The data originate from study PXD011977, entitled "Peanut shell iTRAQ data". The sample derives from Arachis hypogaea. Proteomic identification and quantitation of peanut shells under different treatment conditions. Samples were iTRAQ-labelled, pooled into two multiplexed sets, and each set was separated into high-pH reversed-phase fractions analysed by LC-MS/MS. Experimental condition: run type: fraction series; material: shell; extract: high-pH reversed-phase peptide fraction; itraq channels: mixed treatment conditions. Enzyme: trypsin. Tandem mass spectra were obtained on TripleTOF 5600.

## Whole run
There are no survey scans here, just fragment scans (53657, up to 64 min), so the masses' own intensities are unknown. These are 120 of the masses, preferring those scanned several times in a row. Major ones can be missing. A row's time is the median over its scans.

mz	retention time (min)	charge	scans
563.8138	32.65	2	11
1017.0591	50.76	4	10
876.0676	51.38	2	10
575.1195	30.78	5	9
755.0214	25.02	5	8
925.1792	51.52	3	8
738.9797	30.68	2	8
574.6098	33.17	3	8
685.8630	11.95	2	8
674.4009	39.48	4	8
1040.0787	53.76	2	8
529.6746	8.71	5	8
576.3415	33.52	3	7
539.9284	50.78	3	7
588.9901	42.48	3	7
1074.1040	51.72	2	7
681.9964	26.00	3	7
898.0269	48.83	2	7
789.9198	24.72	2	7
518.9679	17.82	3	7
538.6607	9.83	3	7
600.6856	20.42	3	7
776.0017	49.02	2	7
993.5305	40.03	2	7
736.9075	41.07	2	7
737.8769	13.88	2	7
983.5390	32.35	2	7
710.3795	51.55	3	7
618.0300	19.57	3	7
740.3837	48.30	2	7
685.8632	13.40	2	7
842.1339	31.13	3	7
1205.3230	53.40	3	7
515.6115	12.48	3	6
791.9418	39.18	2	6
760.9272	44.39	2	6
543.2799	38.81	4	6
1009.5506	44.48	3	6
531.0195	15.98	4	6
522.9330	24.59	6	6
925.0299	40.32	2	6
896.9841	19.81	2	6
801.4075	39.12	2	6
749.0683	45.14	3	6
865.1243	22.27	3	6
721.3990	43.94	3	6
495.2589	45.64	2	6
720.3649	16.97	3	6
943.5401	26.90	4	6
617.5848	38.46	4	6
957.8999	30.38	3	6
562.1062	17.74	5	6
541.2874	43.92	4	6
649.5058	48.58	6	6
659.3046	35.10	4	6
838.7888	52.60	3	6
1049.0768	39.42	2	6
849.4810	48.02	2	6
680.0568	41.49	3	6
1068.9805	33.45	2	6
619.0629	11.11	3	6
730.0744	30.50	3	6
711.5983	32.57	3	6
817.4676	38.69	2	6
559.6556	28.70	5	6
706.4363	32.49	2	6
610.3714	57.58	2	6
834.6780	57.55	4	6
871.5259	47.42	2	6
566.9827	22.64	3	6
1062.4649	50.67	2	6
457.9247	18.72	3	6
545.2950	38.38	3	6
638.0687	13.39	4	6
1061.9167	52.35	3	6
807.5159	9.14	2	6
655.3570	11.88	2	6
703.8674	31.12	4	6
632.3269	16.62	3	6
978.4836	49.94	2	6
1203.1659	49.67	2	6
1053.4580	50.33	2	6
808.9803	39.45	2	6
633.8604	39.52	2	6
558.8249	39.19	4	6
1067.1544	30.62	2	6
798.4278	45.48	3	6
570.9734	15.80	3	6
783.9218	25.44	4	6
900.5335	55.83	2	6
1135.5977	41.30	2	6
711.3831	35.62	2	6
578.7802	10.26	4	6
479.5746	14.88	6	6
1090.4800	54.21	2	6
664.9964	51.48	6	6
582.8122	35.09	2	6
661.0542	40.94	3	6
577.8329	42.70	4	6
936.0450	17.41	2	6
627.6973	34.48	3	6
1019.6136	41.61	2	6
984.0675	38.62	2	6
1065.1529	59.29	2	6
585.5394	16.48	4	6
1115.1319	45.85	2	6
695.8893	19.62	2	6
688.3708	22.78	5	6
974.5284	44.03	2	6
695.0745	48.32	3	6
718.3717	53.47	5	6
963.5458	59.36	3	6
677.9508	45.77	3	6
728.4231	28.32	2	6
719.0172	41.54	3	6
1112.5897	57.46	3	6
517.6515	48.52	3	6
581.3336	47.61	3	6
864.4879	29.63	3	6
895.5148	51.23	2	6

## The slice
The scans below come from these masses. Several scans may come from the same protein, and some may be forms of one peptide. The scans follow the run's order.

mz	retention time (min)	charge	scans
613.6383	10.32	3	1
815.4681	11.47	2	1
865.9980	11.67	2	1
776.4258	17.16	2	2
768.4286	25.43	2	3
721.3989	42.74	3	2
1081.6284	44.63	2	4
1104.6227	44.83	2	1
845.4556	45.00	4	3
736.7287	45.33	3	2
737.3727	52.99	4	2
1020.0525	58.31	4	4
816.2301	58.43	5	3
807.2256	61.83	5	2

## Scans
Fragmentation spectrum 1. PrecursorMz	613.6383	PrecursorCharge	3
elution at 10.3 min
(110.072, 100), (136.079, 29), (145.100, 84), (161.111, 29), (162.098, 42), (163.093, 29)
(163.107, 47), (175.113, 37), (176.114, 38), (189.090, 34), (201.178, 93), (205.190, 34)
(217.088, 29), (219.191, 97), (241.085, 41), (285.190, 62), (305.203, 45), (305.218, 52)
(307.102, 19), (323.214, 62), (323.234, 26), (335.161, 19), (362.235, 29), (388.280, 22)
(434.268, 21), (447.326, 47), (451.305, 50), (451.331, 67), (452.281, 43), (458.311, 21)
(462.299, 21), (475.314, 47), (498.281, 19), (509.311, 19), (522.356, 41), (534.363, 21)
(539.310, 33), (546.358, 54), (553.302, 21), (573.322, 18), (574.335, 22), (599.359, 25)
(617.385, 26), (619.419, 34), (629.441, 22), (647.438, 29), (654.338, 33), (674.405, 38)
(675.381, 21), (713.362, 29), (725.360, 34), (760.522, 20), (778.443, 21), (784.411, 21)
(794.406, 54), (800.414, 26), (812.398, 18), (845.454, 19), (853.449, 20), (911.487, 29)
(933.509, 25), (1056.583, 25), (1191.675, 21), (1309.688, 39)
Best match: [iTRAQ8plex]-FSDASVQSDM[Oxidation]K[iTRAQ8plex] [0.90]
Protein: a variant or close relative of Heat shock cognate 70 kDa protein (Ahy_A04g017187, A0A445DA98)
Peaks accounted for:
(110.072, 100) ?, (136.079, 29) ?, (145.100, 84) ?, (161.111, 29) ?, (162.098, 42) ?, (163.093, 29) ?
(163.107, 47) ?, (175.113, 37) ?, (176.114, 38) ?, (189.090, 34) ?, (201.178, 93) ?, (205.190, 34) ?
(217.088, 29) ?, (219.191, 97) ?, (241.085, 41) ?, (285.190, 62) ?, (305.203, 45) ?, (305.218, 52) ?
(307.102, 19) ?, (323.214, 62) ?, (323.234, 26) ?, (335.161, 19) ?, (362.235, 29) ?, (388.280, 22) ?
(434.268, 21) ?, (447.326, 47) ?, (451.305, 50) ?, (451.331, 67) ?, (452.281, 43) b(1), (458.311, 21) ?
(462.299, 21) ?, (475.314, 47) ?, (498.281, 19) ?, (509.311, 19) ?, (522.356, 41) ?, (534.363, 21) ?
(539.310, 33) b(2), (546.358, 54) ?, (553.302, 21) ?, (573.322, 18) ?, (574.335, 22) ?, (599.359, 25) ?
(617.385, 26) ?, (619.419, 34) ?, (629.441, 22) ?, (647.438, 29) ?, (654.338, 33) b(3), (674.405, 38) ?
(675.381, 21) ?, (713.362, 29) ?, (725.360, 34) ?, (760.522, 20) ?, (778.443, 21) ?, (784.411, 21) a(5)
(794.406, 54) b(5)-H2O, (800.414, 26) y(4), (812.398, 18) b(5), (845.454, 19) ?, (853.449, 20) ?, (911.487, 29) b(6)
(933.509, 25) ?, (1056.583, 25) ?, (1191.675, 21) ?, (1309.688, 39) ?

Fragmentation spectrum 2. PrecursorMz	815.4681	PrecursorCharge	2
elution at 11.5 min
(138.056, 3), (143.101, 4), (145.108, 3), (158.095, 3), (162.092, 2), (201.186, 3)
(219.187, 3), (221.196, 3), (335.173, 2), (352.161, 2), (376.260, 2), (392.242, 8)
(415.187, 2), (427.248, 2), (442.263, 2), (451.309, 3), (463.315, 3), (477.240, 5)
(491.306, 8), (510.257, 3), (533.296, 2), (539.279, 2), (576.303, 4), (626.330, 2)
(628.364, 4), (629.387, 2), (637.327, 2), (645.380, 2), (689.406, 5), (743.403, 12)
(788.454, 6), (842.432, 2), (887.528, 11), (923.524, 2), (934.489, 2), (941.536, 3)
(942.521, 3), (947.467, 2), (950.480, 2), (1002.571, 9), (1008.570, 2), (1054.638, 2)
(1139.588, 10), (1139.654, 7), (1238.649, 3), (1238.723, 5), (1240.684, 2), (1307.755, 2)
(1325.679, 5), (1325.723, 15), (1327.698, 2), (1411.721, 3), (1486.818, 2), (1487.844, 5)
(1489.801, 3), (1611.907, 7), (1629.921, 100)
Best match: [iTRAQ8plex]-SVHDVVLVGGSTR [0.99]
Protein: a variant or close relative of Heat shock cognate 70 kDa protein (Ahy_A04g017187, A0A445DA98)
Peaks accounted for:
(138.056, 3) ?, (143.101, 4) ?, (145.108, 3) ?, (158.095, 3) y(1)-NH3, (162.092, 2) ?, (201.186, 3) ?
(219.187, 3) ?, (221.196, 3) ?, (335.173, 2) ?, (352.161, 2) int. VHD, (376.260, 2) ?, (392.242, 8) b(1)
(415.187, 2) ?, (427.248, 2) ?, (442.263, 2) ?, (451.309, 3) ?, (463.315, 3) a(2), (477.240, 5) y(5)
(491.306, 8) b(2), (510.257, 3) ?, (533.296, 2) ?, (539.279, 2) ?, (576.303, 4) y(6), (626.330, 2) ?
(628.364, 4) b(3), (629.387, 2) ?, (637.327, 2) ?, (645.380, 2) ?, (689.406, 5) y(7), (743.403, 12) b(4)
(788.454, 6) y(8), (842.432, 2) ?, (887.528, 11) y(9), (923.524, 2) b(6)-H2O, (934.489, 2) ?, (941.536, 3) b(6)
(942.521, 3) ?, (947.467, 2) ?, (950.480, 2) ?, (1002.571, 9) y(10), (1008.570, 2) ?, (1054.638, 2) b(7)
(1139.588, 10) ?, (1139.654, 7) ?, (1238.649, 3) ?, (1238.723, 5) ?, (1240.684, 2) ?, (1307.755, 2) ?
(1325.679, 5) ?, (1325.723, 15) ?, (1327.698, 2) ?, (1411.721, 3) ?, (1486.818, 2) ?, (1487.844, 5) ?
(1489.801, 3) ?, (1611.907, 7) ?, (1629.921, 100) prec

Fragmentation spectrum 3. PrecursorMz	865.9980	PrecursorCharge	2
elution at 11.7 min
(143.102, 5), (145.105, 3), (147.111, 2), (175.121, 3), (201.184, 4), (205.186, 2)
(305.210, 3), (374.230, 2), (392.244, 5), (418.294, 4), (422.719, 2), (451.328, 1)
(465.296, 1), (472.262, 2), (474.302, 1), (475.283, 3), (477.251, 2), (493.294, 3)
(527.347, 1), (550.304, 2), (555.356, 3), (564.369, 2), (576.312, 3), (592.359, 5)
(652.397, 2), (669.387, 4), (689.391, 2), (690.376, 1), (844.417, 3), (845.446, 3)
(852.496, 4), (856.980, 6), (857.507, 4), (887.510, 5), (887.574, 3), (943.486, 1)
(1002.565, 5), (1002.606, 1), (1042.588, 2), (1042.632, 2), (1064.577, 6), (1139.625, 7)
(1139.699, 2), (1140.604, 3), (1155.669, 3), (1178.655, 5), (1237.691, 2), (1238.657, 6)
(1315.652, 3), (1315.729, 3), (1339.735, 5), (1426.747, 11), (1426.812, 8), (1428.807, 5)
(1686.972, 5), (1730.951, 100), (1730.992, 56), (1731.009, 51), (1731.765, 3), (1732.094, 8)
Best match: [iTRAQ8plex]-STVHDVVLVGGSTR [0.90]
Protein: Heat shock cognate 70 kDa protein (Ahy_A04g017187, A0A445DA98)
Peaks accounted for:
(143.102, 5) ?, (145.105, 3) ?, (147.111, 2) ?, (175.121, 3) y(1), (201.184, 4) ?, (205.186, 2) ?
(305.210, 3) ?, (374.230, 2) ?, (392.244, 5) b(1), (418.294, 4) ?, (422.719, 2) ?, (451.328, 1) ?
(465.296, 1) a(2), (472.262, 2) ?, (474.302, 1) ?, (475.283, 3) b(2)-H2O, (477.251, 2) y(5), (493.294, 3) b(2)
(527.347, 1) ?, (550.304, 2) ?, (555.356, 3) ?, (564.369, 2) a(3), (576.312, 3) y(6), (592.359, 5) b(3)
(652.397, 2) ?, (669.387, 4) ?, (689.391, 2) y(7), (690.376, 1) ?, (844.417, 3) ?, (845.446, 3) ?
(852.496, 4) ?, (856.980, 6) prec-H2O 2+, (857.507, 4) ?, (887.510, 5) ?, (887.574, 3) ?, (943.486, 1) ?
(1002.565, 5) y(10), (1002.606, 1) ?, (1042.588, 2) b(7), (1042.632, 2) ?, (1064.577, 6) ?, (1139.625, 7) y(11)
(1139.699, 2) ?, (1140.604, 3) ?, (1155.669, 3) b(8), (1178.655, 5) ?, (1237.691, 2) ?, (1238.657, 6) ?
(1315.652, 3) ?, (1315.729, 3) ?, (1339.735, 5) y(13), (1426.747, 11) ?, (1426.812, 8) ?, (1428.807, 5) ?
(1686.972, 5) ?, (1730.951, 100) ?, (1730.992, 56) ?, (1731.009, 51) ?, (1731.765, 3) ?, (1732.094, 8) ?

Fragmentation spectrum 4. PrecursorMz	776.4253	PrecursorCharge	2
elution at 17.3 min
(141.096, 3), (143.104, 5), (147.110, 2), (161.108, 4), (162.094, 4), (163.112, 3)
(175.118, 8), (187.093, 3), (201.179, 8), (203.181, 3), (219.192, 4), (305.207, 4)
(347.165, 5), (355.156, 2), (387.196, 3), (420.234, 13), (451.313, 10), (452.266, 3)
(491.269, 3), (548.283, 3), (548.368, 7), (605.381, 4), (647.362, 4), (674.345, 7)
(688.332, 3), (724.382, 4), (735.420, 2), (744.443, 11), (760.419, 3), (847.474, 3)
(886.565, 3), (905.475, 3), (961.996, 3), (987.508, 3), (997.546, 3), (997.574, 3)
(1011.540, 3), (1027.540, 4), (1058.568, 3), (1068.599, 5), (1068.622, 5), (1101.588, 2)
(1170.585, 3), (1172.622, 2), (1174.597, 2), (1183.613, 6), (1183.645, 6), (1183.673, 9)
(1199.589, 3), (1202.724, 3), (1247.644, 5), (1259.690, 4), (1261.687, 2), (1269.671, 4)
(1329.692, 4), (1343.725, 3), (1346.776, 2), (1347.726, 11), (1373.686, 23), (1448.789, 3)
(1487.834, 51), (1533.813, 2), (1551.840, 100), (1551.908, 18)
Best match: [iTRAQ8plex]-DAGVISGLNVM[Oxidation]R [0.90]
Protein: a variant or close relative of Heat shock cognate 70 kDa protein (Ahy_A04g017187, A0A445DA98)
Peaks accounted for:
(141.096, 3) ?, (143.104, 5) ?, (147.110, 2) ?, (161.108, 4) ?, (162.094, 4) ?, (163.112, 3) ?
(175.118, 8) y(1), (187.093, 3) ?, (201.179, 8) ?, (203.181, 3) ?, (219.192, 4) ?, (305.207, 4) intact tag
(347.165, 5) ?, (355.156, 2) ?, (387.196, 3) ?, (420.234, 13) b(1), (451.313, 10) ?, (452.266, 3) ?
(491.269, 3) b(2), (548.283, 3) b(3), (548.368, 7) ?, (605.381, 4) ?, (647.362, 4) b(4), (674.345, 7) ?
(688.332, 3) y(6)-NH3, (724.382, 4) ?, (735.420, 2) ?, (744.443, 11) ?, (760.419, 3) ?, (847.474, 3) b(6)
(886.565, 3) ?, (905.475, 3) y(8), (961.996, 3) ?, (987.508, 3) y(9)-NH3, (997.546, 3) ?, (997.574, 3) y(10)-CH4SO
(1011.540, 3) ?, (1027.540, 4) ?, (1058.568, 3) ?, (1068.599, 5) y(11)-CH4SO, (1068.622, 5) ?, (1101.588, 2) ?
(1170.585, 3) ?, (1172.622, 2) ?, (1174.597, 2) ?, (1183.613, 6) ?, (1183.645, 6) ?, (1183.673, 9) ?
(1199.589, 3) ?, (1202.724, 3) ?, (1247.644, 5) ?, (1259.690, 4) ?, (1261.687, 2) ?, (1269.671, 4) ?
(1329.692, 4) ?, (1343.725, 3) ?, (1346.776, 2) ?, (1347.726, 11) ?, (1373.686, 23) ?, (1448.789, 3) ?
(1487.834, 51) ?, (1533.813, 2) ?, (1551.840, 100) ?, (1551.908, 18) ?

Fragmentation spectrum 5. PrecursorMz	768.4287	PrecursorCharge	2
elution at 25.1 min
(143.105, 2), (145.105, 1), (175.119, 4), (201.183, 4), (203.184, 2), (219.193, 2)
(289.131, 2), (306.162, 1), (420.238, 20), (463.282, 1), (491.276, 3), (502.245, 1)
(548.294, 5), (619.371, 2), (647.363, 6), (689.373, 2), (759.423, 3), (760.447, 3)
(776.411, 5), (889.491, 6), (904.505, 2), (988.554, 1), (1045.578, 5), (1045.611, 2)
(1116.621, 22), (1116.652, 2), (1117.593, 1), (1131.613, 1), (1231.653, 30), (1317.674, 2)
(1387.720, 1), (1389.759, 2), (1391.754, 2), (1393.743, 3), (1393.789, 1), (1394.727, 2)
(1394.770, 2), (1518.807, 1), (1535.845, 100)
Relative to scan 4, the neutral mass is about 15.99 Da lighter. The peaks in common include that scan's b(1), b(2), b(3), b(4) and y(1). Shifted by that mass: scan 4's y(8) to 889.491.
Best match: [iTRAQ8plex]-DAGVISGLNVMR [0.99]
Protein: a variant or close relative of Heat shock cognate 70 kDa protein (Ahy_A04g017187, A0A445DA98)
Peaks accounted for:
(143.105, 2) ?, (145.105, 1) ?, (175.119, 4) y(1), (201.183, 4) ?, (203.184, 2) ?, (219.193, 2) ?
(289.131, 2) y(2)-NH3, (306.162, 1) y(2), (420.238, 20) b(1), (463.282, 1) a(2), (491.276, 3) b(2), (502.245, 1) y(4)-NH3
(548.294, 5) b(3), (619.371, 2) a(4), (647.363, 6) b(4), (689.373, 2) y(6), (759.423, 3) prec-H2O 2+, (760.447, 3) b(5)
(776.411, 5) y(7), (889.491, 6) y(8), (904.505, 2) b(7), (988.554, 1) y(9), (1045.578, 5) y(10), (1045.611, 2) ?
(1116.621, 22) y(11), (1116.652, 2) ?, (1117.593, 1) ?, (1131.613, 1) b(9), (1231.653, 30) ?, (1317.674, 2) ?
(1387.720, 1) ?, (1389.759, 2) ?, (1391.754, 2) ?, (1393.743, 3) ?, (1393.789, 1) ?, (1394.727, 2) ?
(1394.770, 2) ?, (1518.807, 1) ?, (1535.845, 100) prec

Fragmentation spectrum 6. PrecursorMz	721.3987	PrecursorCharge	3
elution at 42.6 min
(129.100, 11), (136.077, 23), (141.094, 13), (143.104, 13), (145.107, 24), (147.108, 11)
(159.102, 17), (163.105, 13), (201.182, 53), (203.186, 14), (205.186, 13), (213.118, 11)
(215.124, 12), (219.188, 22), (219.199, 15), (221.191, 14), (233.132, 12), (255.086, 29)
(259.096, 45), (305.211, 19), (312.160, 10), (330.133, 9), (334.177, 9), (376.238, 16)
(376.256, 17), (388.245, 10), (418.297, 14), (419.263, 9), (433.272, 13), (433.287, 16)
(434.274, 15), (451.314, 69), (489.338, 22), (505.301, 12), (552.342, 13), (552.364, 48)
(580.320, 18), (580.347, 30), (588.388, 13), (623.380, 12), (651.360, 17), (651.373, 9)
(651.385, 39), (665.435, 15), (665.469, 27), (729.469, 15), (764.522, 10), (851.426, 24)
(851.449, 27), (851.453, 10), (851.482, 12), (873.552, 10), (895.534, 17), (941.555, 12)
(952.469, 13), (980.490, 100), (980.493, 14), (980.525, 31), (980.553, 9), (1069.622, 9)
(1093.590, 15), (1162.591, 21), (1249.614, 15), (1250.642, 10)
Best match: [iTRAQ8plex]-QFAAEEISSMVLTK[iTRAQ8plex] [0.99]
Protein: Heat shock cognate 70 kDa protein (Ahy_A04g017187, A0A445DA98)
Peaks accounted for:
(129.100, 11) ?, (136.077, 23) ?, (141.094, 13) ?, (143.104, 13) ?, (145.107, 24) ?, (147.108, 11) ?
(159.102, 17) ?, (163.105, 13) ?, (201.182, 53) ?, (203.186, 14) ?, (205.186, 13) ?, (213.118, 11) ?
(215.124, 12) ?, (219.188, 22) ?, (219.199, 15) ?, (221.191, 14) ?, (233.132, 12) ?, (255.086, 29) ?
(259.096, 45) ?, (305.211, 19) intact tag, (312.160, 10) ?, (330.133, 9) ?, (334.177, 9) ?, (376.238, 16) ?
(376.256, 17) ?, (388.245, 10) ?, (418.297, 14) ?, (419.263, 9) ?, (433.272, 13) b(1), (433.287, 16) ?
(434.274, 15) ?, (451.314, 69) y(1), (489.338, 22) ?, (505.301, 12) ?, (552.342, 13) a(2), (552.364, 48) y(2)
(580.320, 18) ?, (580.347, 30) b(2), (588.388, 13) ?, (623.380, 12) a(3), (651.360, 17) ?, (651.373, 9) b(3)
(651.385, 39) ?, (665.435, 15) ?, (665.469, 27) ?, (729.469, 15) ?, (764.522, 10) y(4), (851.426, 24) ?
(851.449, 27) ?, (851.453, 10) b(5), (851.482, 12) ?, (873.552, 10) ?, (895.534, 17) ?, (941.555, 12) ?
(952.469, 13) ?, (980.490, 100) ?, (980.493, 14) b(6), (980.525, 31) ?, (980.553, 9) ?, (1069.622, 9) y(7)
(1093.590, 15) b(7), (1162.591, 21) b(8)-H2O, (1249.614, 15) b(9)-H2O, (1250.642, 10) b(9)-NH3

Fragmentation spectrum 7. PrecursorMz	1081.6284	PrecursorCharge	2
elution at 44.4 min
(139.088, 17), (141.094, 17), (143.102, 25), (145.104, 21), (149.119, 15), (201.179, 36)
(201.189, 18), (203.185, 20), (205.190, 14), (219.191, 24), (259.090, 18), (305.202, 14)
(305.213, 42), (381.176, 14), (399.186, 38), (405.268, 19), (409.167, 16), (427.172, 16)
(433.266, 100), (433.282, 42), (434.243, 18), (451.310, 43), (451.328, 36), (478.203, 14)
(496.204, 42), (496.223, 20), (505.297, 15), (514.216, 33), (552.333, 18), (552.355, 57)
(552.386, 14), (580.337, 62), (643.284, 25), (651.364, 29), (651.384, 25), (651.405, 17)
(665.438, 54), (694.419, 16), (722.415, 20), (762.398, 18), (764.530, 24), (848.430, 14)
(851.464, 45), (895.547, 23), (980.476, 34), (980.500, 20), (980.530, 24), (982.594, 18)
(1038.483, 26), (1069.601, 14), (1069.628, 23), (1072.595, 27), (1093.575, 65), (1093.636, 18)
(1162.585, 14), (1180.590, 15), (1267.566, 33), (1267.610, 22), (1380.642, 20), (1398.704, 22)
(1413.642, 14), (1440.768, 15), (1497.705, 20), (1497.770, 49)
Same neutral mass as scan 6, at another charge, but 2 min later. Shared peaks include scan 6's b(2), b(3), b(5), b(6), b(7), y(1), y(4) and y(7).
Best match: [iTRAQ8plex]-QFAAEEISSMVLTK[iTRAQ8plex] [0.99]
Protein: Heat shock cognate 70 kDa protein (Ahy_A04g017187, A0A445DA98)
Peaks accounted for:
(139.088, 17) ?, (141.094, 17) ?, (143.102, 25) ?, (145.104, 21) ?, (149.119, 15) ?, (201.179, 36) ?
(201.189, 18) ?, (203.185, 20) ?, (205.190, 14) ?, (219.191, 24) ?, (259.090, 18) ?, (305.202, 14) ?
(305.213, 42) intact tag, (381.176, 14) ?, (399.186, 38) ?, (405.268, 19) a(1), (409.167, 16) ?, (427.172, 16) ?
(433.266, 100) b(1), (433.282, 42) ?, (434.243, 18) ?, (451.310, 43) y(1), (451.328, 36) ?, (478.203, 14) ?
(496.204, 42) ?, (496.223, 20) ?, (505.297, 15) ?, (514.216, 33) ?, (552.333, 18) ?, (552.355, 57) a(2)
(552.386, 14) ?, (580.337, 62) b(2), (643.284, 25) ?, (651.364, 29) ?, (651.384, 25) b(3), (651.405, 17) ?
(665.438, 54) y(3), (694.419, 16) a(4), (722.415, 20) b(4), (762.398, 18) ?, (764.530, 24) y(4), (848.430, 14) ?
(851.464, 45) b(5), (895.547, 23) y(5), (980.476, 34) ?, (980.500, 20) b(6), (980.530, 24) ?, (982.594, 18) y(6)
(1038.483, 26) ?, (1069.601, 14) ?, (1069.628, 23) y(7), (1072.595, 27) prec-H2O 2+, (1093.575, 65) b(7), (1093.636, 18) ?
(1162.585, 14) b(8)-H2O, (1180.590, 15) ?, (1267.566, 33) ?, (1267.610, 22) ?, (1380.642, 20) ?, (1398.704, 22) b(10)
(1413.642, 14) ?, (1440.768, 15) y(10), (1497.705, 20) ?, (1497.770, 49) b(11)

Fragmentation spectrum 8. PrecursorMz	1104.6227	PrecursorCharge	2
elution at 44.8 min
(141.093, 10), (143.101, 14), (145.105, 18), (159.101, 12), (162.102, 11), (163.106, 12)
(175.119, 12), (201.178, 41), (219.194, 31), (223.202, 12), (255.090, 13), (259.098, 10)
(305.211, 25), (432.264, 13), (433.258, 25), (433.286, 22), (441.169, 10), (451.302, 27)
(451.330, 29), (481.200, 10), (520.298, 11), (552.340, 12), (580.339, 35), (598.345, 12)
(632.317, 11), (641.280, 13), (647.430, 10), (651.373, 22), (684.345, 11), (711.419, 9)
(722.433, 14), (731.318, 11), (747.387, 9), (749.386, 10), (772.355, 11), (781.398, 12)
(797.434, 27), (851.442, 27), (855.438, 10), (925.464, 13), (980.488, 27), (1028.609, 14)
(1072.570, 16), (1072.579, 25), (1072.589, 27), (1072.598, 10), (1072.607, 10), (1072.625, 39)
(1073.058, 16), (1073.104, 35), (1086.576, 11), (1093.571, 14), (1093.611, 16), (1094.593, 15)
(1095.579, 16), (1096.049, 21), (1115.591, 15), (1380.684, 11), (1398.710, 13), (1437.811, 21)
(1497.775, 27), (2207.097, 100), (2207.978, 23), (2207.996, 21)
Best match: [iTRAQ8plex]-QFAAEEISSMVLM[Oxidation]K[iTRAQ8plex] [0.99]
Protein: a variant or close relative of Heat shock cognate 70 kDa protein (Ahy_A04g017187, A0A445DA98)
Peaks accounted for:
(141.093, 10) ?, (143.101, 14) ?, (145.105, 18) ?, (159.101, 12) ?, (162.102, 11) ?, (163.106, 12) ?
(175.119, 12) ?, (201.178, 41) ?, (219.194, 31) ?, (223.202, 12) ?, (255.090, 13) ?, (259.098, 10) ?
(305.211, 25) intact tag, (432.264, 13) ?, (433.258, 25) b(1), (433.286, 22) ?, (441.169, 10) ?, (451.302, 27) ?
(451.330, 29) ?, (481.200, 10) ?, (520.298, 11) ?, (552.340, 12) a(2), (580.339, 35) b(2), (598.345, 12) y(2)
(632.317, 11) ?, (641.280, 13) ?, (647.430, 10) y(3)-CH4SO, (651.373, 22) b(3), (684.345, 11) ?, (711.419, 9) y(3)
(722.433, 14) ?, (731.318, 11) ?, (747.387, 9) ?, (749.386, 10) ?, (772.355, 11) ?, (781.398, 12) ?
(797.434, 27) ?, (851.442, 27) b(5), (855.438, 10) ?, (925.464, 13) ?, (980.488, 27) b(6), (1028.609, 14) ?
(1072.570, 16) ?, (1072.579, 25) ?, (1072.589, 27) prec-CH4SO 2+, (1072.598, 10) ?, (1072.607, 10) ?, (1072.625, 39) ?
(1073.058, 16) ?, (1073.104, 35) ?, (1086.576, 11) ?, (1093.571, 14) b(7), (1093.611, 16) ?, (1094.593, 15) ?
(1095.579, 16) prec-H2O 2+, (1096.049, 21) ?, (1115.591, 15) y(7), (1380.684, 11) b(10)-H2O, (1398.710, 13) b(10), (1437.811, 21) ?
(1497.775, 27) b(11), (2207.097, 100) ?, (2207.978, 23) ?, (2207.996, 21) ?

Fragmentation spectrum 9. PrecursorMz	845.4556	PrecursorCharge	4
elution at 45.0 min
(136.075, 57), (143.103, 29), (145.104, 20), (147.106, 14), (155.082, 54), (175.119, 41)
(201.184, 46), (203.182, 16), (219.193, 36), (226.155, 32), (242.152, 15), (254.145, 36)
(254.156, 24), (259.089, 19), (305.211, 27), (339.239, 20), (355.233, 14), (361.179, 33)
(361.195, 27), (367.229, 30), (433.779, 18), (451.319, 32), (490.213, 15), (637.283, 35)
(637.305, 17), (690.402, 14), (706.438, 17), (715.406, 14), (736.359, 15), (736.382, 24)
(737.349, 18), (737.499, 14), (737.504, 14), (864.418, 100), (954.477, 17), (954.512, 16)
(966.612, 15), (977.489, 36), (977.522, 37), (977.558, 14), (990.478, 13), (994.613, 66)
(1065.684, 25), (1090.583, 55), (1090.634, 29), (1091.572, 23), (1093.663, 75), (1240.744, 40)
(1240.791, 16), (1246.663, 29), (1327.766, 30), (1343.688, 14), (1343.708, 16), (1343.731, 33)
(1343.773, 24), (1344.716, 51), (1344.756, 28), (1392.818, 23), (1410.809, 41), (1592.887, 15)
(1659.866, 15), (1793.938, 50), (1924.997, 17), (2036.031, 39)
Best match: [iTRAQ8plex]-K[iTRAQ8plex]EQVFSTYSDNQPGVLIQVFEGER [0.99]
Protein: a variant or close relative of Heat shock cognate 70 kDa protein (Ahy_A04g017187, A0A445DA98)
Peaks accounted for:
(136.075, 57) imm. Y, (143.103, 29) ?, (145.104, 20) ?, (147.106, 14) ?, (155.082, 54) int. PG, (175.119, 41) y(1)
(201.184, 46) ?, (203.182, 16) ?, (219.193, 36) ?, (226.155, 32) ?, (242.152, 15) ?, (254.145, 36) int. PGV
(254.156, 24) ?, (259.089, 19) ?, (305.211, 27) intact tag, (339.239, 20) ?, (355.233, 14) int. LIQ, (361.179, 33) y(3)
(361.195, 27) ?, (367.229, 30) int. PGVL, (433.779, 18) b(2) 2+, (451.319, 32) ?, (490.213, 15) y(4), (637.283, 35) y(5)
(637.305, 17) ?, (690.402, 14) ?, (706.438, 17) ?, (715.406, 14) ?, (736.359, 15) y(6), (736.382, 24) y(13) 2+
(737.349, 18) ?, (737.499, 14) ?, (737.504, 14) b(1), (864.418, 100) y(7), (954.477, 17) ?, (954.512, 16) b(11) 2+
(966.612, 15) a(3), (977.489, 36) y(8), (977.522, 37) ?, (977.558, 14) ?, (990.478, 13) ?, (994.613, 66) b(3)
(1065.684, 25) a(4), (1090.583, 55) y(9), (1090.634, 29) ?, (1091.572, 23) ?, (1093.663, 75) b(4), (1240.744, 40) b(5)
(1240.791, 16) ?, (1246.663, 29) y(11), (1327.766, 30) b(6), (1343.688, 14) ?, (1343.708, 16) ?, (1343.731, 33) y(12)
(1343.773, 24) ?, (1344.716, 51) ?, (1344.756, 28) ?, (1392.818, 23) ?, (1410.809, 41) b(7)-H2O, (1592.887, 15) ?
(1659.866, 15) ?, (1793.938, 50) b(10), (1924.997, 17) ?, (2036.031, 39) b(12)

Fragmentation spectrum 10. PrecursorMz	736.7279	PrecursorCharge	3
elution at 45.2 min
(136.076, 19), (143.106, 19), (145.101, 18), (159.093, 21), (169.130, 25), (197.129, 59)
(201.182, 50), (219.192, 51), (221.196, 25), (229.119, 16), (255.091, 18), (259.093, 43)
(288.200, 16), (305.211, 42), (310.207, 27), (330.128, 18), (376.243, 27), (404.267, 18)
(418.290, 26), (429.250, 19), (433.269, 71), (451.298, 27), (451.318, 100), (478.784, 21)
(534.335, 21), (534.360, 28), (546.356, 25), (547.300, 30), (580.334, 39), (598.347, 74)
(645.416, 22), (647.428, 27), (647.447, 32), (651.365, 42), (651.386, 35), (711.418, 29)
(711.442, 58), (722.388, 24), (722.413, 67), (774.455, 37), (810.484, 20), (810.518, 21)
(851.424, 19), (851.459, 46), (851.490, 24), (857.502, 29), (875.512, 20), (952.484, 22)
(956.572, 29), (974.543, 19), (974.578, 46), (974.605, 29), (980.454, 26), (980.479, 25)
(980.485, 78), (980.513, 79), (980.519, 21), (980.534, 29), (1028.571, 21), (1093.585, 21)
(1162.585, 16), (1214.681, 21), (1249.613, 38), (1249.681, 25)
Same neutral mass as scan 8, at another charge and at about the same time. Recurring here: that scan's b(1), b(2), b(3), b(5), b(7) and y(2).
Best match: [iTRAQ8plex]-QFAAEEISSMVLM[Oxidation]K[iTRAQ8plex] [0.99]
Protein: a variant or close relative of Heat shock cognate 70 kDa protein (Ahy_A04g017187, A0A445DA98)
Peaks accounted for:
(136.076, 19) ?, (143.106, 19) ?, (145.101, 18) ?, (159.093, 21) ?, (169.130, 25) ?, (197.129, 59) ?
(201.182, 50) ?, (219.192, 51) ?, (221.196, 25) ?, (229.119, 16) ?, (255.091, 18) ?, (259.093, 43) ?
(288.200, 16) ?, (305.211, 42) intact tag, (310.207, 27) ?, (330.128, 18) int. AEE, (376.243, 27) ?, (404.267, 18) ?
(418.290, 26) ?, (429.250, 19) ?, (433.269, 71) b(1), (451.298, 27) ?, (451.318, 100) y(1), (478.784, 21) ?
(534.335, 21) ?, (534.360, 28) ?, (546.356, 25) ?, (547.300, 30) ?, (580.334, 39) b(2), (598.347, 74) y(2)
(645.416, 22) ?, (647.428, 27) ?, (647.447, 32) ?, (651.365, 42) ?, (651.386, 35) b(3), (711.418, 29) ?
(711.442, 58) y(3), (722.388, 24) ?, (722.413, 67) b(4), (774.455, 37) ?, (810.484, 20) ?, (810.518, 21) y(4)
(851.424, 19) ?, (851.459, 46) b(5), (851.490, 24) ?, (857.502, 29) ?, (875.512, 20) ?, (952.484, 22) ?
(956.572, 29) ?, (974.543, 19) ?, (974.578, 46) ?, (974.605, 29) ?, (980.454, 26) ?, (980.479, 25) ?
(980.485, 78) ?, (980.513, 79) b(6), (980.519, 21) ?, (980.534, 29) ?, (1028.571, 21) y(6), (1093.585, 21) b(7)
(1162.585, 16) b(8)-H2O, (1214.681, 21) ?, (1249.613, 38) b(9)-H2O, (1249.681, 25) ?

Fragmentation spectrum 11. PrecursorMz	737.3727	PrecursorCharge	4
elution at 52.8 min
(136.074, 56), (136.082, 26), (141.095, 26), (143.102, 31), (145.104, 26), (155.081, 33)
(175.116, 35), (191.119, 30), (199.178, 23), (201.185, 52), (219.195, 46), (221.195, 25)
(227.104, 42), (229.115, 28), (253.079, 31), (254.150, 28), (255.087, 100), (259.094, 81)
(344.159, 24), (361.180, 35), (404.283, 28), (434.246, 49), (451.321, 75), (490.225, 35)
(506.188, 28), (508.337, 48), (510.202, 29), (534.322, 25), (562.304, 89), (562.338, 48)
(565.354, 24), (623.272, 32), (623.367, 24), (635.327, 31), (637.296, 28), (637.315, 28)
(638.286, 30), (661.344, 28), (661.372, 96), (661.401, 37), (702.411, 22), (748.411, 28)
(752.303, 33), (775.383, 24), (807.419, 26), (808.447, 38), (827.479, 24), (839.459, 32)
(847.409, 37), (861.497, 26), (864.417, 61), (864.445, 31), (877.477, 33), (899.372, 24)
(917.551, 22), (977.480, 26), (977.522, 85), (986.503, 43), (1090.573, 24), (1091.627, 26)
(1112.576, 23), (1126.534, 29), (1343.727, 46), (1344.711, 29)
Relative to scan 9, this peptide measures about 432.33 Da lighter. Shared peaks include scan 9's y(1), y(3), y(4), y(5), y(7), y(9) and y(12).
Best match: [iTRAQ8plex]-EQVFSTYSDNQPGVLIQVFEGER [0.99]
Protein: a variant or close relative of Heat shock cognate 70 kDa protein (Ahy_A04g017187, A0A445DA98)
Peaks accounted for:
(136.074, 56) imm. Y, (136.082, 26) ?, (141.095, 26) ?, (143.102, 31) ?, (145.104, 26) ?, (155.081, 33) ?
(175.116, 35) y(1), (191.119, 30) ?, (199.178, 23) ?, (201.185, 52) ?, (219.195, 46) ?, (221.195, 25) ?
(227.104, 42) ?, (229.115, 28) ?, (253.079, 31) ?, (254.150, 28) int. PGV, (255.087, 100) ?, (259.094, 81) ?
(344.159, 24) y(3)-NH3, (361.180, 35) y(3), (404.283, 28) ?, (434.246, 49) ?, (451.321, 75) ?, (490.225, 35) y(4)
(506.188, 28) ?, (508.337, 48) ?, (510.202, 29) ?, (534.322, 25) a(2), (562.304, 89) b(2), (562.338, 48) ?
(565.354, 24) ?, (623.272, 32) ?, (623.367, 24) ?, (635.327, 31) ?, (637.296, 28) y(5), (637.315, 28) ?
(638.286, 30) ?, (661.344, 28) ?, (661.372, 96) b(3), (661.401, 37) ?, (702.411, 22) ?, (748.411, 28) ?
(752.303, 33) ?, (775.383, 24) ?, (807.419, 26) ?, (808.447, 38) b(4), (827.479, 24) ?, (839.459, 32) ?
(847.409, 37) y(7)-NH3, (861.497, 26) ?, (864.417, 61) y(7), (864.445, 31) ?, (877.477, 33) b(5)-H2O, (899.372, 24) ?
(917.551, 22) ?, (977.480, 26) ?, (977.522, 85) y(8), (986.503, 43) ?, (1090.573, 24) y(9), (1091.627, 26) ?
(1112.576, 23) ?, (1126.534, 29) ?, (1343.727, 46) y(12), (1344.711, 29) ?

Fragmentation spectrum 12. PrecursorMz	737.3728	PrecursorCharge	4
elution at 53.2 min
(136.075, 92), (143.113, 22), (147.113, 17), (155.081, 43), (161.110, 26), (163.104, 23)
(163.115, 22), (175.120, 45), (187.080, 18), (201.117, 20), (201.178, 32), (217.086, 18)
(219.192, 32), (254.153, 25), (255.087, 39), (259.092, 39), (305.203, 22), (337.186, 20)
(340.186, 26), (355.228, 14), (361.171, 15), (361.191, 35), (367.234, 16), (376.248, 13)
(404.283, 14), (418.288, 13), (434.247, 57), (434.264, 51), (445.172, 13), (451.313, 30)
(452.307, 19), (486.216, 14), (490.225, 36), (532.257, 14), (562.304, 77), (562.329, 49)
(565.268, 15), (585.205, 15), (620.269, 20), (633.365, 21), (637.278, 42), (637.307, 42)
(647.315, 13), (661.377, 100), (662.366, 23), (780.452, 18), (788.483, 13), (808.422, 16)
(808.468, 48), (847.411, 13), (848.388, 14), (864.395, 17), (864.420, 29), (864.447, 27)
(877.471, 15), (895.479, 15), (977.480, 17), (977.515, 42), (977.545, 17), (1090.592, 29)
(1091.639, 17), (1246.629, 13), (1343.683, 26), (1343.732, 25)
Same precursor as scan 11 and at about the same time. Recurring here: scan 11's b(3), y(1), y(4), y(5), y(7), y(8), y(9) and y(12).
Best match: [iTRAQ8plex]-EQVFSTYSDNQPGVLIQVFEGER [0.99]
Protein: a variant or close relative of Heat shock cognate 70 kDa protein (Ahy_A04g017187, A0A445DA98)
Peaks accounted for:
(136.075, 92) imm. Y, (143.113, 22) ?, (147.113, 17) ?, (155.081, 43) ?, (161.110, 26) ?, (163.104, 23) ?
(163.115, 22) ?, (175.120, 45) y(1), (187.080, 18) ?, (201.117, 20) ?, (201.178, 32) ?, (217.086, 18) ?
(219.192, 32) ?, (254.153, 25) ?, (255.087, 39) ?, (259.092, 39) ?, (305.203, 22) ?, (337.186, 20) ?
(340.186, 26) ?, (355.228, 14) ?, (361.171, 15) ?, (361.191, 35) ?, (367.234, 16) int. PGVL, (376.248, 13) ?
(404.283, 14) ?, (418.288, 13) ?, (434.247, 57) ?, (434.264, 51) b(1), (445.172, 13) ?, (451.313, 30) ?
(452.307, 19) ?, (486.216, 14) ?, (490.225, 36) y(4), (532.257, 14) ?, (562.304, 77) b(2), (562.329, 49) ?
(565.268, 15) ?, (585.205, 15) ?, (620.269, 20) y(5)-NH3, (633.365, 21) ?, (637.278, 42) ?, (637.307, 42) y(5)
(647.315, 13) ?, (661.377, 100) b(3), (662.366, 23) ?, (780.452, 18) ?, (788.483, 13) ?, (808.422, 16) ?
(808.468, 48) ?, (847.411, 13) y(7)-NH3, (848.388, 14) ?, (864.395, 17) ?, (864.420, 29) y(7), (864.447, 27) ?
(877.471, 15) b(5)-H2O, (895.479, 15) b(5), (977.480, 17) ?, (977.515, 42) y(8), (977.545, 17) ?, (1090.592, 29) y(9)
(1091.639, 17) ?, (1246.629, 13) b(8), (1343.683, 26) ?, (1343.732, 25) y(12)

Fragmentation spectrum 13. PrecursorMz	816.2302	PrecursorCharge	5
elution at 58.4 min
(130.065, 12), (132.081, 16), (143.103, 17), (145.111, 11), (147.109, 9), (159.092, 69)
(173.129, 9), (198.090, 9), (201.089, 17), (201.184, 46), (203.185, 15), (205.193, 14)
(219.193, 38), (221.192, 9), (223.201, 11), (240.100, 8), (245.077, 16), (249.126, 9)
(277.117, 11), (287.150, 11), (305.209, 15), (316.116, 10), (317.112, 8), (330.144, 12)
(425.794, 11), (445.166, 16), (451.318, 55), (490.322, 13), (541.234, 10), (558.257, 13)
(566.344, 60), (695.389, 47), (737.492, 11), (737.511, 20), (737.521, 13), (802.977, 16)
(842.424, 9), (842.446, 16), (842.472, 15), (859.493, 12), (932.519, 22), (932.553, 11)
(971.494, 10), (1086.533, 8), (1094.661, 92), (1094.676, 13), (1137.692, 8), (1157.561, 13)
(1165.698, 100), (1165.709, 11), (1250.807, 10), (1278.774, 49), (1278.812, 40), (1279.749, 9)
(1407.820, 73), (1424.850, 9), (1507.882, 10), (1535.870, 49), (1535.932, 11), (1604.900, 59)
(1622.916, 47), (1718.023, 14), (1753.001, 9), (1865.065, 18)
Best match: [iTRAQ8plex]-K[iTRAQ8plex]IEDAIEQSIQWLDSNQLAEADEFEDK[iTRAQ8plex] [0.99]
Protein: a variant or close relative of Heat shock cognate 70 kDa protein (Ahy_A04g017187, A0A445DA98)
Peaks accounted for:
(130.065, 12) ?, (132.081, 16) ?, (143.103, 17) ?, (145.111, 11) ?, (147.109, 9) ?, (159.092, 69) imm. W
(173.129, 9) ?, (198.090, 9) ?, (201.089, 17) ?, (201.184, 46) ?, (203.185, 15) ?, (205.193, 14) ?
(219.193, 38) ?, (221.192, 9) ?, (223.201, 11) ?, (240.100, 8) ?, (245.077, 16) int. ED, (249.126, 9) ?
(277.117, 11) int. EF, (287.150, 11) ?, (305.209, 15) intact tag, (316.116, 10) ?, (317.112, 8) ?, (330.144, 12) ?
(425.794, 11) b(2) 2+, (445.166, 16) int. DSNQ, (451.318, 55) y(1), (490.322, 13) b(3) 2+, (541.234, 10) ?, (558.257, 13) ?
(566.344, 60) y(2), (695.389, 47) y(3), (737.492, 11) ?, (737.511, 20) b(1), (737.521, 13) ?, (802.977, 16) ?
(842.424, 9) ?, (842.446, 16) y(4), (842.472, 15) ?, (859.493, 12) b(10)-H2O 2+, (932.519, 22) b(11) 2+, (932.553, 11) ?
(971.494, 10) y(5), (1086.533, 8) y(6), (1094.661, 92) b(4), (1094.676, 13) ?, (1137.692, 8) ?, (1157.561, 13) y(7)
(1165.698, 100) ?, (1165.709, 11) b(5), (1250.807, 10) ?, (1278.774, 49) b(6), (1278.812, 40) ?, (1279.749, 9) ?
(1407.820, 73) b(7), (1424.850, 9) ?, (1507.882, 10) a(8), (1535.870, 49) b(8), (1535.932, 11) ?, (1604.900, 59) b(9)-H2O
(1622.916, 47) b(9), (1718.023, 14) b(10)-H2O, (1753.001, 9) ?, (1865.065, 18) ?

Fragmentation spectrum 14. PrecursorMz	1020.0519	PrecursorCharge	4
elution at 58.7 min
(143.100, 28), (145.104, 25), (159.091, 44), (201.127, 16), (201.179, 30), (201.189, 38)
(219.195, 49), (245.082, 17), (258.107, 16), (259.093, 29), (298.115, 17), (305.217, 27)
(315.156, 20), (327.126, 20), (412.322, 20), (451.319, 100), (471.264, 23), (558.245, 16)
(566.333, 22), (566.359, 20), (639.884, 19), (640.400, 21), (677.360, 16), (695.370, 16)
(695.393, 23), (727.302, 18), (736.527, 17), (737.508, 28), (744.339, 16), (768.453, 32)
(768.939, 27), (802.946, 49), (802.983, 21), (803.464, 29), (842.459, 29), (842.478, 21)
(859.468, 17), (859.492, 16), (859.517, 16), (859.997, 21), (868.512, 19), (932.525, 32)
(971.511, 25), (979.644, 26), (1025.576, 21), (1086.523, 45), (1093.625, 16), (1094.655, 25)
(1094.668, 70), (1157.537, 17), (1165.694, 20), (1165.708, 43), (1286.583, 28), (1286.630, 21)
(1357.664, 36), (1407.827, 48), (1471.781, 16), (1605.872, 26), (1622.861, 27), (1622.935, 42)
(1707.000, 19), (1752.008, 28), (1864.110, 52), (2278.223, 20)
Same neutral mass as scan 13, at another charge and at about the same time. Recurring here: scan 13's b(7), b(9), b(11) 2+, y(1), y(3), y(4), y(5) and y(6).
Best match: [iTRAQ8plex]-K[iTRAQ8plex]IEDAIEQSIQWLDSNQLAEADEFEDK[iTRAQ8plex] [0.99]
Protein: a variant or close relative of Heat shock cognate 70 kDa protein (Ahy_A04g017187, A0A445DA98)
Peaks accounted for:
(143.100, 28) ?, (145.104, 25) ?, (159.091, 44) imm. W, (201.127, 16) ?, (201.179, 30) ?, (201.189, 38) ?
(219.195, 49) ?, (245.082, 17) ?, (258.107, 16) int. EQ, (259.093, 29) ?, (298.115, 17) ?, (305.217, 27) ?
(315.156, 20) ?, (327.126, 20) ?, (412.322, 20) ?, (451.319, 100) y(1), (471.264, 23) ?, (558.245, 16) ?
(566.333, 22) ?, (566.359, 20) ?, (639.884, 19) ?, (640.400, 21) ?, (677.360, 16) ?, (695.370, 16) ?
(695.393, 23) y(3), (727.302, 18) ?, (736.527, 17) ?, (737.508, 28) b(1), (744.339, 16) ?, (768.453, 32) b(8) 2+
(768.939, 27) ?, (802.946, 49) b(9)-H2O 2+, (802.983, 21) ?, (803.464, 29) b(9)-NH3 2+, (842.459, 29) y(4), (842.478, 21) ?
(859.468, 17) ?, (859.492, 16) b(10)-H2O 2+, (859.517, 16) ?, (859.997, 21) b(10)-NH3 2+, (868.512, 19) b(10) 2+, (932.525, 32) b(11) 2+
(971.511, 25) y(5), (979.644, 26) b(3), (1025.576, 21) b(12) 2+, (1086.523, 45) y(6), (1093.625, 16) ?, (1094.655, 25) ?
(1094.668, 70) b(4), (1157.537, 17) ?, (1165.694, 20) ?, (1165.708, 43) b(5), (1286.583, 28) y(8), (1286.630, 21) ?
(1357.664, 36) y(9), (1407.827, 48) b(7), (1471.781, 16) ?, (1605.872, 26) b(9)-NH3, (1622.861, 27) ?, (1622.935, 42) b(9)
(1707.000, 19) ?, (1752.008, 28) ?, (1864.110, 52) ?, (2278.223, 20) b(14)

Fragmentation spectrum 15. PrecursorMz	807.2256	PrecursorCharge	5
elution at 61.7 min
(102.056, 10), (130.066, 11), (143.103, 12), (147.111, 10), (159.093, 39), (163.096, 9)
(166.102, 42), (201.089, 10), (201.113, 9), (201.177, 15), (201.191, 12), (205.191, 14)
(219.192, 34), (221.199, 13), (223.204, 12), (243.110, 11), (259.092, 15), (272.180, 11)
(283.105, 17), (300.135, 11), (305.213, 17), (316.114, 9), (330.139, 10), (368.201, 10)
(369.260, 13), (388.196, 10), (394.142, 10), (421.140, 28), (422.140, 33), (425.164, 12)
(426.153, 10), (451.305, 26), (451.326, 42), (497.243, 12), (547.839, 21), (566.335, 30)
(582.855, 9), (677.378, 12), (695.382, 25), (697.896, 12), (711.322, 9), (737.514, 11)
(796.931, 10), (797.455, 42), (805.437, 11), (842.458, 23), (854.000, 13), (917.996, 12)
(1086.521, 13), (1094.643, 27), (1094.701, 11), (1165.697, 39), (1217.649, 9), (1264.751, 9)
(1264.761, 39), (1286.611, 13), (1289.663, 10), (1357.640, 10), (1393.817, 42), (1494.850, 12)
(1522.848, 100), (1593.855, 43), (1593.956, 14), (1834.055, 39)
Best match: [iTRAQ8plex]-K[iTRAQ8plex]IEDAVEEAIQWLEGNQLAEADEFEDK[iTRAQ8plex] [0.99]
Protein: a variant or close relative of Heat shock cognate 70 kDa protein (Ahy_A04g017187, A0A445DA98)
Peaks accounted for:
(102.056, 10) imm. E, (130.066, 11) ?, (143.103, 12) ?, (147.111, 10) ?, (159.093, 39) imm. W, (163.096, 9) ?
(166.102, 42) ?, (201.089, 10) int. EA, (201.113, 9) ?, (201.177, 15) ?, (201.191, 12) ?, (205.191, 14) ?
(219.192, 34) ?, (221.199, 13) ?, (223.204, 12) ?, (243.110, 11) int. NQ, (259.092, 15) int. EE, (272.180, 11) ?
(283.105, 17) ?, (300.135, 11) ?, (305.213, 17) intact tag, (316.114, 9) int. EDA, (330.139, 10) ?, (368.201, 10) ?
(369.260, 13) b(1) 2+, (388.196, 10) ?, (394.142, 10) ?, (421.140, 28) ?, (422.140, 33) ?, (425.164, 12) ?
(426.153, 10) ?, (451.305, 26) ?, (451.326, 42) y(1), (497.243, 12) ?, (547.839, 21) b(4) 2+, (566.335, 30) y(2)
(582.855, 9) ?, (677.378, 12) y(3)-H2O, (695.382, 25) y(3), (697.896, 12) ?, (711.322, 9) ?, (737.514, 11) b(1)
(796.931, 10) ?, (797.455, 42) b(9) 2+, (805.437, 11) ?, (842.458, 23) y(4), (854.000, 13) b(10) 2+, (917.996, 12) ?
(1086.521, 13) y(6), (1094.643, 27) ?, (1094.701, 11) ?, (1165.697, 39) b(5), (1217.649, 9) b(16) 2+, (1264.751, 9) ?
(1264.761, 39) b(6), (1286.611, 13) y(8), (1289.663, 10) ?, (1357.640, 10) y(9), (1393.817, 42) b(7), (1494.850, 12) ?
(1522.848, 100) b(8), (1593.855, 43) ?, (1593.956, 14) ?, (1834.055, 39) ?

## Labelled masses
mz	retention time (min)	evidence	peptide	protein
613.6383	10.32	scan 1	[iTRAQ8plex]-FSDASVQSDM[Oxidation]K[iTRAQ8plex]	a variant or close relative of Heat shock cognate 70 kDa protein (A0A445DA98)
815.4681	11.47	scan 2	[iTRAQ8plex]-SVHDVVLVGGSTR	a variant or close relative of Heat shock cognate 70 kDa protein (A0A445DA98)
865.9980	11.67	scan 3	[iTRAQ8plex]-STVHDVVLVGGSTR	Heat shock cognate 70 kDa protein (A0A445DA98)
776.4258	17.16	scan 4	[iTRAQ8plex]-DAGVISGLNVM[Oxidation]R	a variant or close relative of Heat shock cognate 70 kDa protein (A0A445DA98)
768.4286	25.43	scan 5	[iTRAQ8plex]-DAGVISGLNVMR	a variant or close relative of Heat shock cognate 70 kDa protein (A0A445DA98)
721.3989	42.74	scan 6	[iTRAQ8plex]-QFAAEEISSMVLTK[iTRAQ8plex]	Heat shock cognate 70 kDa protein (A0A445DA98)
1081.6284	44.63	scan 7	[iTRAQ8plex]-QFAAEEISSMVLTK[iTRAQ8plex]	Heat shock cognate 70 kDa protein (A0A445DA98)
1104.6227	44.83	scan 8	[iTRAQ8plex]-QFAAEEISSMVLM[Oxidation]K[iTRAQ8plex]	a variant or close relative of Heat shock cognate 70 kDa protein (A0A445DA98)
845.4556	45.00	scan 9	[iTRAQ8plex]-K[iTRAQ8plex]EQVFSTYSDNQPGVLIQVFEGER	a variant or close relative of Heat shock cognate 70 kDa protein (A0A445DA98)
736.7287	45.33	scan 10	[iTRAQ8plex]-QFAAEEISSMVLM[Oxidation]K[iTRAQ8plex]	a variant or close relative of Heat shock cognate 70 kDa protein (A0A445DA98)
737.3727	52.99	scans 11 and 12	[iTRAQ8plex]-EQVFSTYSDNQPGVLIQVFEGER	a variant or close relative of Heat shock cognate 70 kDa protein (A0A445DA98)
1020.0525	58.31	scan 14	[iTRAQ8plex]-K[iTRAQ8plex]IEDAIEQSIQWLDSNQLAEADEFEDK[iTRAQ8plex]	a variant or close relative of Heat shock cognate 70 kDa protein (A0A445DA98)
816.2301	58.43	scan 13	[iTRAQ8plex]-K[iTRAQ8plex]IEDAIEQSIQWLDSNQLAEADEFEDK[iTRAQ8plex]	a variant or close relative of Heat shock cognate 70 kDa protein (A0A445DA98)
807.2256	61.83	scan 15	[iTRAQ8plex]-K[iTRAQ8plex]IEDAVEEAIQWLEGNQLAEADEFEDK[iTRAQ8plex]	a variant or close relative of Heat shock cognate 70 kDa protein (A0A445DA98)

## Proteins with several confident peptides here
- Scans 1, 2, 3, 4, 5, 6, 7, 8, 9, 10, 11, 12, 13, 14 and 15: 10 peptides of Heat shock cognate 70 kDa protein (Ahy_A04g017187, A0A445DA98) or of its close relatives.